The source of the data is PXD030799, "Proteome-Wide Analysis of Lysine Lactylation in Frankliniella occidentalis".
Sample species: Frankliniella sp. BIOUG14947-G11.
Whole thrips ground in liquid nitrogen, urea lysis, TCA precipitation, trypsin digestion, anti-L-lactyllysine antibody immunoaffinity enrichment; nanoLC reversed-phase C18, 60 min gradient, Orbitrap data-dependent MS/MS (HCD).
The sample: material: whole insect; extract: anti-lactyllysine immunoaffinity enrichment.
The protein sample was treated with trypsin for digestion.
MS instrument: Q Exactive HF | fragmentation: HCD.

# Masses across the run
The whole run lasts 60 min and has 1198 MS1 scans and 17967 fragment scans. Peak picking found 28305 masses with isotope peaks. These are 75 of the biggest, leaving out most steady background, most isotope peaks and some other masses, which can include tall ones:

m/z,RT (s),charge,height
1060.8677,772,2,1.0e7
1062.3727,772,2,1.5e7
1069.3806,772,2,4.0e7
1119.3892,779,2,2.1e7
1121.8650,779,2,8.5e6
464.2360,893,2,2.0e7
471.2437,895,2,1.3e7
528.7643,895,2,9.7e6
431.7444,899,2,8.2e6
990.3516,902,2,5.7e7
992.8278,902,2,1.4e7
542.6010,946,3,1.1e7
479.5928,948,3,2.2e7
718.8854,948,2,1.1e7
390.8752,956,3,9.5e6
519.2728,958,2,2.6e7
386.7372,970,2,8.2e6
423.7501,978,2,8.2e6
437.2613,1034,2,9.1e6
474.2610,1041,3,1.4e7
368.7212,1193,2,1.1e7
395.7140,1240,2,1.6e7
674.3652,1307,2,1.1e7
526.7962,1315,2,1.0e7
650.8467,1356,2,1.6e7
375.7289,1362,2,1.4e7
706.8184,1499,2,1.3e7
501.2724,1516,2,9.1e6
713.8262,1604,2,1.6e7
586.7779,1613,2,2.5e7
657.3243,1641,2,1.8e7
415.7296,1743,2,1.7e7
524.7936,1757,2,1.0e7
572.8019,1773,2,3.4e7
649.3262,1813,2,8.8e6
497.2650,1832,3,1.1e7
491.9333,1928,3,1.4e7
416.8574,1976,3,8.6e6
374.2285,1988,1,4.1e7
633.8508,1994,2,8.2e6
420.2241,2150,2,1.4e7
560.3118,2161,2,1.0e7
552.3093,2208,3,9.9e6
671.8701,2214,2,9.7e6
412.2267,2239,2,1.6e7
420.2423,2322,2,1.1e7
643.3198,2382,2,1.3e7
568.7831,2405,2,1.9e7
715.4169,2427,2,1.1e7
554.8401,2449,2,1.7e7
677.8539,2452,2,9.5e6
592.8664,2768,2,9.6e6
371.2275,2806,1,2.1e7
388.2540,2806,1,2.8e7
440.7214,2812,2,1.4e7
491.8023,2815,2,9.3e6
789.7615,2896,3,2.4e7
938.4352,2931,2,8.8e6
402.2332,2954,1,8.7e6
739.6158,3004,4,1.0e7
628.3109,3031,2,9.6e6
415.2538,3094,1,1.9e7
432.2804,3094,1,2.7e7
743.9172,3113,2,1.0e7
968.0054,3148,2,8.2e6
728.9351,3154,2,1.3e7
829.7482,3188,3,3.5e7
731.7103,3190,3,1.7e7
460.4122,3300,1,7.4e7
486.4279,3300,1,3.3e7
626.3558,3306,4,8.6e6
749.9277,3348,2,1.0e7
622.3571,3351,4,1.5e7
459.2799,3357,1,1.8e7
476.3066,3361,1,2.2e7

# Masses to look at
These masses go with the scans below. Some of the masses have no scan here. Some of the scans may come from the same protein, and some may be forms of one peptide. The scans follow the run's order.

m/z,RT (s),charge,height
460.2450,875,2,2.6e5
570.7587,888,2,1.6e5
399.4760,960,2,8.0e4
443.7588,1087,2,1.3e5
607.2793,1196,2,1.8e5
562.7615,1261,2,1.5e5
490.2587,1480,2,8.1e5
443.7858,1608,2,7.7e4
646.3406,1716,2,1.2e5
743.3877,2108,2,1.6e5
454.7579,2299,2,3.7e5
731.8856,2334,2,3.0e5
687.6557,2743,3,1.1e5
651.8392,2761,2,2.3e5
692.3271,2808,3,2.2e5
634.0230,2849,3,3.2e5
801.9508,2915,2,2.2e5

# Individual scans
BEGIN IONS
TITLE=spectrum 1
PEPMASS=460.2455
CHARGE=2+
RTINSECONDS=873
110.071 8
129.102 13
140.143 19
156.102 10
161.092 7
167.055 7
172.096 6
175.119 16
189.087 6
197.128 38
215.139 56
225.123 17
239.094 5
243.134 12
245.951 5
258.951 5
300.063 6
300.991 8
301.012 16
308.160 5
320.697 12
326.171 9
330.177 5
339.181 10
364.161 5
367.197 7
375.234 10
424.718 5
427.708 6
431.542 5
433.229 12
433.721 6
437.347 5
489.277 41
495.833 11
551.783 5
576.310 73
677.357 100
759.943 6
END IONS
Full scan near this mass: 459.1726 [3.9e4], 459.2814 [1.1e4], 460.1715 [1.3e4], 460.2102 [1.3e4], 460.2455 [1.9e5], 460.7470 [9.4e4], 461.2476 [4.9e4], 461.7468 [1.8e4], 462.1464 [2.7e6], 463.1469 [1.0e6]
Peak identities: 677.357: y5+, 576.310: y4+, 215.139: a2+, 489.277: y3+, 225.123: b2-H2O+, 175.119: y1+, 243.134: b2+, 375.234: y2+, 339.181: y5++, 326.171: b3-H2O+, 161.092: int. TS-CO, 189.087: int. TS, 330.177: y5-H2O++
Plausible peptides:
1) ELTSNK(lac)R 75%
2) something else 25%
From: Heat shock 70 kDa protein cognate 4 (LOC113213145, A0A6J1T8A0, Frankliniella occidentalis), if the peptide is right

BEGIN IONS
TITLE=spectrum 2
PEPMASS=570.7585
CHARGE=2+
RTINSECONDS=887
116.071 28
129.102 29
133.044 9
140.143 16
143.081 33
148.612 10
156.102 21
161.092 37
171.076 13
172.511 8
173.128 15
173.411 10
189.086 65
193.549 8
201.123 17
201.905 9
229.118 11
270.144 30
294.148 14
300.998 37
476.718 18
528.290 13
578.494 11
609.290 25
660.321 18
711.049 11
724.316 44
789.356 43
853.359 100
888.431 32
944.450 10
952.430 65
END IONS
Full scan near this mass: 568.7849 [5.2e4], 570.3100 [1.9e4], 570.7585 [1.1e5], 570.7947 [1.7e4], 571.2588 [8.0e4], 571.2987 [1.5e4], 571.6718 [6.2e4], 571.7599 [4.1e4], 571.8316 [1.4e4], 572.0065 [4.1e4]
Peak identities: 853.359: y6+, 952.430: y7+, 189.086: b2+, 724.316: y5+, 789.356: y6-CH4SO+, 161.092: a2+, 888.431: y7-CH4SO+, 270.144: b3-H2O+, 129.102: y1-H2O+, 609.290: y4+, 660.321: y5-CH4SO+, 476.718: y7++, 201.123: int. TV, 173.128: int. TV-CO, 294.148: y2+, 171.076: b2-H2O+, 229.118: int. VE
Plausible peptides:
1) STVEDDK(lac)M(ox)K 85%
2) something else 15%
From: Heat shock 70 kDa protein cognate 4 (LOC113213145, A0A6J1T8A0, Frankliniella occidentalis)

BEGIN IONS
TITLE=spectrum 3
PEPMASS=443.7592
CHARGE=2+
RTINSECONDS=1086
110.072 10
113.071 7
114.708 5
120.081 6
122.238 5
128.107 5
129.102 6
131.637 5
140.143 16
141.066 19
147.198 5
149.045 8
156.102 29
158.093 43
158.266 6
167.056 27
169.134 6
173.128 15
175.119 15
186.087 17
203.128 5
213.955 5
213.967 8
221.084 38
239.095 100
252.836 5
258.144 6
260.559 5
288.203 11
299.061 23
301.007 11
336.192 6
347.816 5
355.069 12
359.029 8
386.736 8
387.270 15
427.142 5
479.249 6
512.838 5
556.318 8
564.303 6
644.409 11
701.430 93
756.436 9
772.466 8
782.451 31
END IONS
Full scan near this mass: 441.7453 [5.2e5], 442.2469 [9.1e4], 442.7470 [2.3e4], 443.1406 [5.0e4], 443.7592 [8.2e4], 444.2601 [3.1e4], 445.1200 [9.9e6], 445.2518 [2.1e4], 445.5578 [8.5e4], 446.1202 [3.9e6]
Peak identities: 701.430: y6+, 158.093: a2+, 186.087: b2+, 175.119: y1+, 387.270: y3+, 288.203: y2+, 644.409: y5+, 772.466: y7+, 386.736: y7++
Plausible peptides:
1) NAGGK(lac)VLR 85%
2) something else 15%
From: Probable 4-coumarate--CoA ligase 3 (LOC113201871, A0A9C6XAM8, Frankliniella occidentalis)

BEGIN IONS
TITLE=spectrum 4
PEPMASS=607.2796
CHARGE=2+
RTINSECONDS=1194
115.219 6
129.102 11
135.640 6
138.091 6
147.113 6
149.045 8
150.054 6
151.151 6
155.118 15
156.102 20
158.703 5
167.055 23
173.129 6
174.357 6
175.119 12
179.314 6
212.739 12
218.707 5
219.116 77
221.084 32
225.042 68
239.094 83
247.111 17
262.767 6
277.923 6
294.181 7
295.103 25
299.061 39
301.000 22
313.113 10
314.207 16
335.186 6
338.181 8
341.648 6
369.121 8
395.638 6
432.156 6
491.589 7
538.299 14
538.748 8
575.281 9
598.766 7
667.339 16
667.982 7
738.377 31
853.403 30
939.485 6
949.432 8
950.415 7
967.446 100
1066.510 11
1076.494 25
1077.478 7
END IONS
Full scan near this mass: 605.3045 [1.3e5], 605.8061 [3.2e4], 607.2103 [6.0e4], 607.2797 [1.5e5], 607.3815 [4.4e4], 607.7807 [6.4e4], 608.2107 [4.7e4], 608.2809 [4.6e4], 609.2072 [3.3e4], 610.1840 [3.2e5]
Peak identities: 967.446: y7+, 219.116: a2+, 738.377: y5+, 853.403: y6+, 247.111: b2+, 667.339: y4+, 538.299: y3+, 175.119: y1+, 1066.510: y8+, 575.281: prec-CH4SO++, 338.181: y2+, 949.432: y7-H2O+, 598.766: prec-NH3++, 950.415: y7-NH3+
Plausible peptides:
1) M(ox)VNDAEK(lac)YR 90%
From: Heat shock 70 kDa protein cognate 4 (LOC113213145, A0A6J1T8A0, Frankliniella occidentalis)

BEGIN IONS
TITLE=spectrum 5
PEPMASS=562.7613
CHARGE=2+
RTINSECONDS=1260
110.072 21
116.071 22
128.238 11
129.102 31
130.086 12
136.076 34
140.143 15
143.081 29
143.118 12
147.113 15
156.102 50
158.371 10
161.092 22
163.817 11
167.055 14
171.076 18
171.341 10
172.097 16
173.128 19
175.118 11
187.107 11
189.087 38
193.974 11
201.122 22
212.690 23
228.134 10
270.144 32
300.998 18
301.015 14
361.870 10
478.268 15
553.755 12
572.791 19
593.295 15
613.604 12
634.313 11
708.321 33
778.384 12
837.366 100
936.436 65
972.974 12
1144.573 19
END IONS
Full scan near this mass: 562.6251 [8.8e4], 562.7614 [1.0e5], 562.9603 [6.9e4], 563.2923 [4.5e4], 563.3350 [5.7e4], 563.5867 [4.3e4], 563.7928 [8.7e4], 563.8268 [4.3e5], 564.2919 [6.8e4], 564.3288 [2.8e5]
Against scan 2, the neutral mass is about 15.99 Da lighter. The peaks in common include scan 2's b2+. Shifted by that mass: scan 2's y4+ to 593.295, y5+ to 708.321, y6+ to 837.366, y7+ to 936.436.
Peak identities: 837.366: y6+, 936.436: y7+, 189.087: b2+, 708.321: y5+, 270.144: b3-H2O+, 129.102: y1-H2O+, 161.092: a2+, 201.122: int. TV, 173.128: int. TV-CO, 171.076: b2-H2O+, 478.268: y3+, 593.295: y4+, 147.113: y1+, 553.755: prec-H2O++, 130.086: y1-NH3+
Plausible peptides:
1) STVEDDK(lac)MK 90%
From: Heat shock 70 kDa protein cognate 4 (LOC113213145, A0A6J1T8A0, Frankliniella occidentalis)

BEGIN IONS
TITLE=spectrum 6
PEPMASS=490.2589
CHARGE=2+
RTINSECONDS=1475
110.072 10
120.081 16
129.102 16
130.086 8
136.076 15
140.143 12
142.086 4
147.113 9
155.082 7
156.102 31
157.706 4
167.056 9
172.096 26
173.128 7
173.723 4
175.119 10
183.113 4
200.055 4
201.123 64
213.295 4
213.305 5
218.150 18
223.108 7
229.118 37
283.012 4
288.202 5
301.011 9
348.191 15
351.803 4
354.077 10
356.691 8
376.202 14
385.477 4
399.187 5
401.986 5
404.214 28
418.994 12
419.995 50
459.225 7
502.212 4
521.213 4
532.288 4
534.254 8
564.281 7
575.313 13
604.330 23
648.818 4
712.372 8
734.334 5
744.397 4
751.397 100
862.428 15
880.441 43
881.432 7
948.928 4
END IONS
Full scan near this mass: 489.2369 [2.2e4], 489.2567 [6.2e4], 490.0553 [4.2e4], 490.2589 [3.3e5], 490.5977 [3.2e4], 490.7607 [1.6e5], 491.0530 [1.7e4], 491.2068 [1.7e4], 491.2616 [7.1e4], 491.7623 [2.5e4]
Peak identities: 751.397: y6+, 201.123: a2+, 880.441: y7+, 229.118: b2+, 404.214: y4+, 604.330: y5+, 218.150: y2+, 120.081: immonium F, 129.102: y1-H2O+, 348.191: a3+, 862.428: y7-H2O+, 376.202: y6++, 147.113: y1+, 130.086: y1-NH3+, 534.254: int. EFK(lac)G
Plausible peptides:
1) VEFK(lac)GEAK 90%
From: Heat shock 70 kDa protein cognate 4 (LOC113213145, A0A6J1T8A0, Frankliniella occidentalis)

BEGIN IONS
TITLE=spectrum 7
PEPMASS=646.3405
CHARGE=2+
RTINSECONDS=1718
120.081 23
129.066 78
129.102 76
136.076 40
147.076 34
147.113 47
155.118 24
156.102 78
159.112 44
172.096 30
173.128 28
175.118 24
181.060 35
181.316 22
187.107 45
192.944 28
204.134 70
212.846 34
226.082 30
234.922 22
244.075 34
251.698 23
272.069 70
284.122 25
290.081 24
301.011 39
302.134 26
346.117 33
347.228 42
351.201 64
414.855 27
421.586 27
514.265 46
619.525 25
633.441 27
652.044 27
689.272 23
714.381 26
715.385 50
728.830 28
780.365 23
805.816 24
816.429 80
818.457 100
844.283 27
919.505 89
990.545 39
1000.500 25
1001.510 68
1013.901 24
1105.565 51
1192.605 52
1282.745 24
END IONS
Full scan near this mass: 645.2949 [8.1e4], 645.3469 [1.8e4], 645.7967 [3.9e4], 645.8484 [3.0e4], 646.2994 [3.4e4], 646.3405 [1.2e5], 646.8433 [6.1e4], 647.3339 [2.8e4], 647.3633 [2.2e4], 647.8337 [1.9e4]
Peak identities: 818.457: y7+, 919.505: y8+, 129.102: y1-H2O+, 1192.605: y11+, 1105.565: y10+, 147.113: y1+, 187.107: b2+, 159.112: a2+, 990.545: y9+, 302.134: b3+, 284.122: b3-H2O+
Plausible peptides:
1) VSDATGSLK(lac)VDK 85%
2) something else 15%
From: Actin depolymerising venom protein gelsolin 1 (LOC113207523, A0A6J1SN10, Frankliniella occidentalis)

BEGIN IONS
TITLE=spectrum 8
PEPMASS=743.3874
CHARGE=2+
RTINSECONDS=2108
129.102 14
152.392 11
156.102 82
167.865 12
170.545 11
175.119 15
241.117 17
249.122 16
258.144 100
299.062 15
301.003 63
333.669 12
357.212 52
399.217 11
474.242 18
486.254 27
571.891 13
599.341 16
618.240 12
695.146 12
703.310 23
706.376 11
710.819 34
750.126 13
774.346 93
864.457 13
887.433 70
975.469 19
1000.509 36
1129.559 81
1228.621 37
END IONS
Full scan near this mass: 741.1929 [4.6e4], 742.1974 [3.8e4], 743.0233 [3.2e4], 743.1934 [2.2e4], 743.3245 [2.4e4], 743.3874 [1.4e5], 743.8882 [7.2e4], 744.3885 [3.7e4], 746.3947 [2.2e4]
Peak identities: 258.144: b2+, 774.346: y7+, 1129.559: y10+, 887.433: y8+, 357.212: b3+, 1228.621: y11+, 1000.509: y9+, 486.254: b4+, 703.310: y6+, 474.242: y4+, 241.117: b2-NH3+, 599.341: b5+, 175.119: y1+
Plausible peptides:
1) GK(lac)VEIIANDQGNR 90%
From: Heat shock 70 kDa protein cognate 4 (LOC113213145, A0A6J1T8A0, Frankliniella occidentalis)

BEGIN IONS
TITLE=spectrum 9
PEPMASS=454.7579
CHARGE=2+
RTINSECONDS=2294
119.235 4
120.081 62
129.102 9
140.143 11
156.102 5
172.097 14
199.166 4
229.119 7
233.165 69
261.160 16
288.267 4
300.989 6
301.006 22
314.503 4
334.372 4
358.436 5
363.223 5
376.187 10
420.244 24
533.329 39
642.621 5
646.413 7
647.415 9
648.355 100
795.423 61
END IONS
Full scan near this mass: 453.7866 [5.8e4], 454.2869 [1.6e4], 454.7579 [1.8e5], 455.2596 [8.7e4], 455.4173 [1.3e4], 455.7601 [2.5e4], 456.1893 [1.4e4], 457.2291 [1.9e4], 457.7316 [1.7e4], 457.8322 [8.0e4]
Peak identities: 648.355: y5+, 233.165: a2+, 120.081: immonium F, 795.423: y6+, 533.329: y4+, 261.160: b2+, 376.187: b3+, 129.102: y1-H2O+
Plausible peptides:
1) LFDVSK(lac)K 75%
2) LFDVSKK(lac) 15%
These differ only in where the modification sits.
From: Aconitate hydratase, mitochondrial (KUF71_002809, A0AAE1HXZ5, Frankliniella fusca)

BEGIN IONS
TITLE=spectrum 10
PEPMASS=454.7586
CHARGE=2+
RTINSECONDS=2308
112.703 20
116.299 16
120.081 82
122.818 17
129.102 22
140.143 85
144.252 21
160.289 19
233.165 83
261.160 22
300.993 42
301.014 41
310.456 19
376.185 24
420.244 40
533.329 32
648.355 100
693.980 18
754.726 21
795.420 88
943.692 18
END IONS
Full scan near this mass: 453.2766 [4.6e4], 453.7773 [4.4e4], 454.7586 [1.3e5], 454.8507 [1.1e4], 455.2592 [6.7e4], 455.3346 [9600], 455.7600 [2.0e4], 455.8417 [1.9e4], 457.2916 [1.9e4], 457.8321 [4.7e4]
Peak identities: 648.355: y5+, 795.420: y6+, 233.165: a2+, 120.081: immonium F, 533.329: y4+, 376.185: b3+, 261.160: b2+, 129.102: y1-H2O+
Plausible peptides:
1) LFDVSK(lac)K 85%
2) something else 15%
From: Aconitate hydratase, mitochondrial (KUF71_002809, A0AAE1HXZ5, Frankliniella fusca)

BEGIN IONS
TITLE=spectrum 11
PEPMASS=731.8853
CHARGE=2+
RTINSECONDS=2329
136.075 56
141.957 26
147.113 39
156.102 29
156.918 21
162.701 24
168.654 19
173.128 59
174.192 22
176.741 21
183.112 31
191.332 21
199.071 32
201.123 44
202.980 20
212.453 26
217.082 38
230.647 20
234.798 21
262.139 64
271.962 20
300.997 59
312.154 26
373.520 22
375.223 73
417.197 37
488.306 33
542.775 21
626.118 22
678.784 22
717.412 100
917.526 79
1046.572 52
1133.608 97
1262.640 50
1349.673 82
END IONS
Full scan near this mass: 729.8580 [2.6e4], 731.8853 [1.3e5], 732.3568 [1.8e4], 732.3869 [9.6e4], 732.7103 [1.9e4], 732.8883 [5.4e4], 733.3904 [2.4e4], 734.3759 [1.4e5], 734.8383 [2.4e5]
Peak identities: 717.412: y6+, 1133.608: y9+, 1349.673: y11+, 917.526: y7+, 375.223: y3+, 262.139: y2+, 173.128: a2+, 1046.572: y8+, 1262.640: y10+, 201.123: b2+, 147.113: y1+, 217.082: int. SE, 417.197: b4+, 488.306: y4+, 199.071: int. SE-H2O, 183.112: b2-H2O+, 312.154: b3-H2O+
Plausible peptides:
1) ISESEK(lac)TQILDK 90%
From: Heat shock 70 kDa protein cognate 4 (LOC113213145, A0A6J1T8A0, Frankliniella occidentalis)

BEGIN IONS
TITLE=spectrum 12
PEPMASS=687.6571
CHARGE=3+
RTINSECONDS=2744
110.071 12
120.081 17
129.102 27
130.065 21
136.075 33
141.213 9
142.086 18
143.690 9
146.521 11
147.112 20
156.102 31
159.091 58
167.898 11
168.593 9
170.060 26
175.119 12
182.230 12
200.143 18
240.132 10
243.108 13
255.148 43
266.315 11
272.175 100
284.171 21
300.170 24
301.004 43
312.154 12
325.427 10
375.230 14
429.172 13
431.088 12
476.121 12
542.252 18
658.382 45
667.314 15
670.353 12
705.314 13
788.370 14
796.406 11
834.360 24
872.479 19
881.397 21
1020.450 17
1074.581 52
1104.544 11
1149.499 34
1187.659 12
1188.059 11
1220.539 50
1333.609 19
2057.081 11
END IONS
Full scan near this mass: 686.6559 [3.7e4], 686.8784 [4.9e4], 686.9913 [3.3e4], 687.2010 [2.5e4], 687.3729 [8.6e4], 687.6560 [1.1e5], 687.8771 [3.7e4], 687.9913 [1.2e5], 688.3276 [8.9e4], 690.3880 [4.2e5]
Peak identities: 272.175: a2+, 159.091: immonium W, 1220.539: y9+, 1149.499: y8+, 136.075: immonium Y, 129.102: y1-H2O+, 834.360: y6+, 300.170: b2+, 284.171: y2+, 881.397: y14++, 147.112: y1+, 1333.609: y10+, 1020.450: y7+, 667.314: y10++, 788.370: y12++, 705.314: y5+, 429.172: int. DANQ, 243.108: int. NQ, 110.071: immonium H
Plausible peptides:
1) WLDANQLAEK(cm)EEYEHK 75%
2) something else 25%
From: Heat shock 70 kDa protein cognate 4 (LOC113213145, A0A6J1T8A0, Frankliniella occidentalis), if the peptide is right

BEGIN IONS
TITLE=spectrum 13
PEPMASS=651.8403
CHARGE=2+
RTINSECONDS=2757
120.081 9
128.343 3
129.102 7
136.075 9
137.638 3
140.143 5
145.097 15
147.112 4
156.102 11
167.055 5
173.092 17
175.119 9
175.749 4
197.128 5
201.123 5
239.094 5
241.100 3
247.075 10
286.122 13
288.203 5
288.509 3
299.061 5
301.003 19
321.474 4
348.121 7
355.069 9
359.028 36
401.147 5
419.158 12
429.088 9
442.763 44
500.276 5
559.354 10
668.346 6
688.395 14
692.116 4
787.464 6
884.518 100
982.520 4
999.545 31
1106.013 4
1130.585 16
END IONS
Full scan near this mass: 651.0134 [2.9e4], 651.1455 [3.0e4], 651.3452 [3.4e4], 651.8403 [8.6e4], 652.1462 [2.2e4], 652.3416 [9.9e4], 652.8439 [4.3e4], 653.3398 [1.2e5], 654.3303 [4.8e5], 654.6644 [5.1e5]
Peak identities: 884.518: y7+, 442.763: y7++, 999.545: y8+, 173.092: b2+, 1130.585: y9+, 145.097: a2+, 688.395: y5+, 286.122: b3-H2O+, 419.158: b4+, 247.075: int. MD, 559.354: y4+, 175.119: y1+, 348.121: int. TMD, 787.464: y6+, 401.147: b4-H2O+, 288.203: y2+, 500.276: y8++, 197.128: int. PV, 982.520: y8-NH3+
Plausible peptides:
1) ATMDPVEK(lac)ALR 85%
2) something else 15%
From: Heat shock 70 kDa protein cognate 4 (LOC113213145, A0A6J1T8A0, Frankliniella occidentalis)

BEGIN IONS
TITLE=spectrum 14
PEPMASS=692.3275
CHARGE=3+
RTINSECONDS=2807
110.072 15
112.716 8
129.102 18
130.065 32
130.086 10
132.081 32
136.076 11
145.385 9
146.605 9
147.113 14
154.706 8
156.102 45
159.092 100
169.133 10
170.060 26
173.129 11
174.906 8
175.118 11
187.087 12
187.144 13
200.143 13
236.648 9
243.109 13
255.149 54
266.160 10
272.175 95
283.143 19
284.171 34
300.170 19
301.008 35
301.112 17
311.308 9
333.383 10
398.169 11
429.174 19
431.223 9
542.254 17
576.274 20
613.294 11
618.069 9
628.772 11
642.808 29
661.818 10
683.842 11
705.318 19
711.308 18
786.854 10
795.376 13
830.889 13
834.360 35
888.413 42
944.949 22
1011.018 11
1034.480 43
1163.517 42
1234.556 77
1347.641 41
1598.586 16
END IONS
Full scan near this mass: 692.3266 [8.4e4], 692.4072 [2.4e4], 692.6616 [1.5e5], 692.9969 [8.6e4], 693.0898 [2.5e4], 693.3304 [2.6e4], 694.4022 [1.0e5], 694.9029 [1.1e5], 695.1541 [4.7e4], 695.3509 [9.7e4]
Peak identities: 159.092: immonium W, 272.175: a2+, 1234.556: y9+, 1034.480: y7+, 888.413: y14++, 1163.517: y8+, 1347.641: y10+, 834.360: y6+, 284.171: y2+, 944.949: y15++, 576.274: y4+, 705.318: y5+, 429.174: int. DANQ, 300.170: b2+, 129.102: y1-H2O+, 711.308: b6-NH3+, 301.112: int. DAN, 110.072: immonium H, 147.113: y1+, 795.376: y12++, 830.889: y13++, 243.109: int. NQ, 136.076: immonium Y, 130.086: y1-NH3+, 786.854: y12-NH3++, 266.160: y2-H2O+
Plausible peptides:
1) WLDANQLAEK(lac)EEYEHK 90%
From: Heat shock 70 kDa protein cognate 4 (LOC113213145, A0A6J1T8A0, Frankliniella occidentalis)

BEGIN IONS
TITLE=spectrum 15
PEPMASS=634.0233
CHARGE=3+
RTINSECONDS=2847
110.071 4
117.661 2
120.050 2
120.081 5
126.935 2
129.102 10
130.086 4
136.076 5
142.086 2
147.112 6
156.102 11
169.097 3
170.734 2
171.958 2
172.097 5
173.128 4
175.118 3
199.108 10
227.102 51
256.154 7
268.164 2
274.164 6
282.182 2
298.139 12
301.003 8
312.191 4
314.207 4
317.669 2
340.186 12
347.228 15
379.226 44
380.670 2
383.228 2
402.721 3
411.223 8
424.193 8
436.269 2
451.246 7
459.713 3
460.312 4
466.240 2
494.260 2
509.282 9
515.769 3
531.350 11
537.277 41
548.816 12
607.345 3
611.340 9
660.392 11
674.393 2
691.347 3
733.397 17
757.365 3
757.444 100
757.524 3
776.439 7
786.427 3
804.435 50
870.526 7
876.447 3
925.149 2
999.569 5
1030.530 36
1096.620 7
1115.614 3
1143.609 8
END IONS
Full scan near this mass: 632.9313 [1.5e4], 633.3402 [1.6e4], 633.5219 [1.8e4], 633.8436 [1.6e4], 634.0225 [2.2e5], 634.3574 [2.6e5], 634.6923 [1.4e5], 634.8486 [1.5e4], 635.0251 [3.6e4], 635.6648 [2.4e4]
Peak identities: 757.444: y6+, 227.102: int. PE, 804.435: b9+, 379.226: y6++, 537.277: b6+, 1030.530: b11+, 733.397: b8+, 347.228: y2+, 298.139: int. APE, 340.186: int. PEI, 548.816: y9++, 531.350: y4+, 660.392: y5+, 199.108: int. PE-CO, 129.102: y1-H2O+, 509.282: a6+, 611.340: int. PEAIK(lac), 424.193: b5+, 1143.609: b12+, 411.223: int. APEI, 451.246: b10++, 870.526: y7+, 776.439: a9+, 1096.620: y9+, 147.112: y1+, 999.569: y8+, 110.071: immonium H, 460.312: y3+, 314.207: int. IK(lac), 130.086: y1-NH3+, 515.769: b11++, 402.721: b9++, 607.345: int. PVAPEI, 169.097: int. AP, 1115.614: a12+, 786.427: b9-H2O+, 494.260: int. PVAPE, 268.164: int. PVA, 317.669: b7++
Plausible peptides:
1) ASGAHLPVAPEIPEAIK(lac)K 90%
From: Endocuticle structural glycoprotein ABD-5-like (LOC113203059, A0A6J1RYB6, Frankliniella occidentalis)

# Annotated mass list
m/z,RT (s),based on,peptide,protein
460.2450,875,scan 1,ELTSNK(lac)R (uncertain),"Heat shock 70 kDa protein cognate 4 (A0A6J1T8A0), if the peptide is right"
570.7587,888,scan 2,STVEDDK(lac)M(ox)K,Heat shock 70 kDa protein cognate 4 (A0A6J1T8A0)
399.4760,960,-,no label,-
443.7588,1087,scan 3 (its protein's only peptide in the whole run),NAGGK(lac)VLR,Probable 4-coumarate--CoA ligase 3 (A0A9C6XAM8) (rests on one peptide)
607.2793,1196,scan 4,M(ox)VNDAEK(lac)YR,Heat shock 70 kDa protein cognate 4 (A0A6J1T8A0)
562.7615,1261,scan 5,STVEDDK(lac)MK,Heat shock 70 kDa protein cognate 4 (A0A6J1T8A0)
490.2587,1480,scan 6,VEFK(lac)GEAK,Heat shock 70 kDa protein cognate 4 (A0A6J1T8A0)
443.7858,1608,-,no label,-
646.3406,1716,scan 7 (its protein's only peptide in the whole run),VSDATGSLK(lac)VDK,Actin depolymerising venom protein gelsolin 1 (A0A6J1SN10) (rests on one peptide)
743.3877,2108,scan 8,GK(lac)VEIIANDQGNR,Heat shock 70 kDa protein cognate 4 (A0A6J1T8A0)
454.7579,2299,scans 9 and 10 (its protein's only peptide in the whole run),LFDVSK(lac)K,"Aconitate hydratase, mitochondrial (A0AAE1HXZ5) (rests on one peptide)"
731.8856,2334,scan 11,ISESEK(lac)TQILDK,Heat shock 70 kDa protein cognate 4 (A0A6J1T8A0)
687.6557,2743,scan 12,WLDANQLAEK(cm)EEYEHK (uncertain),"Heat shock 70 kDa protein cognate 4 (A0A6J1T8A0), if the peptide is right"
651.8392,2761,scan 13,ATMDPVEK(lac)ALR,Heat shock 70 kDa protein cognate 4 (A0A6J1T8A0)
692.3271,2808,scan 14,WLDANQLAEK(lac)EEYEHK,Heat shock 70 kDa protein cognate 4 (A0A6J1T8A0)
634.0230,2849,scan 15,ASGAHLPVAPEIPEAIK(lac)K,Endocuticle structural glycoprotein ABD-5-like (A0A6J1RYB6)
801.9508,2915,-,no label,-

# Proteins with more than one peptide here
- Scans 2, 4, 5, 6, 8, 11, 13 and 14: 7 peptides of Heat shock 70 kDa protein cognate 4 (LOC113213145, A0A6J1T8A0, Frankliniella occidentalis). These scans cover residues 23-35, 104-111, 311-321, 517-525, 550-558, 561-572 and 579-594 of its 652 residues. Scans 1 and 12 may belong here too.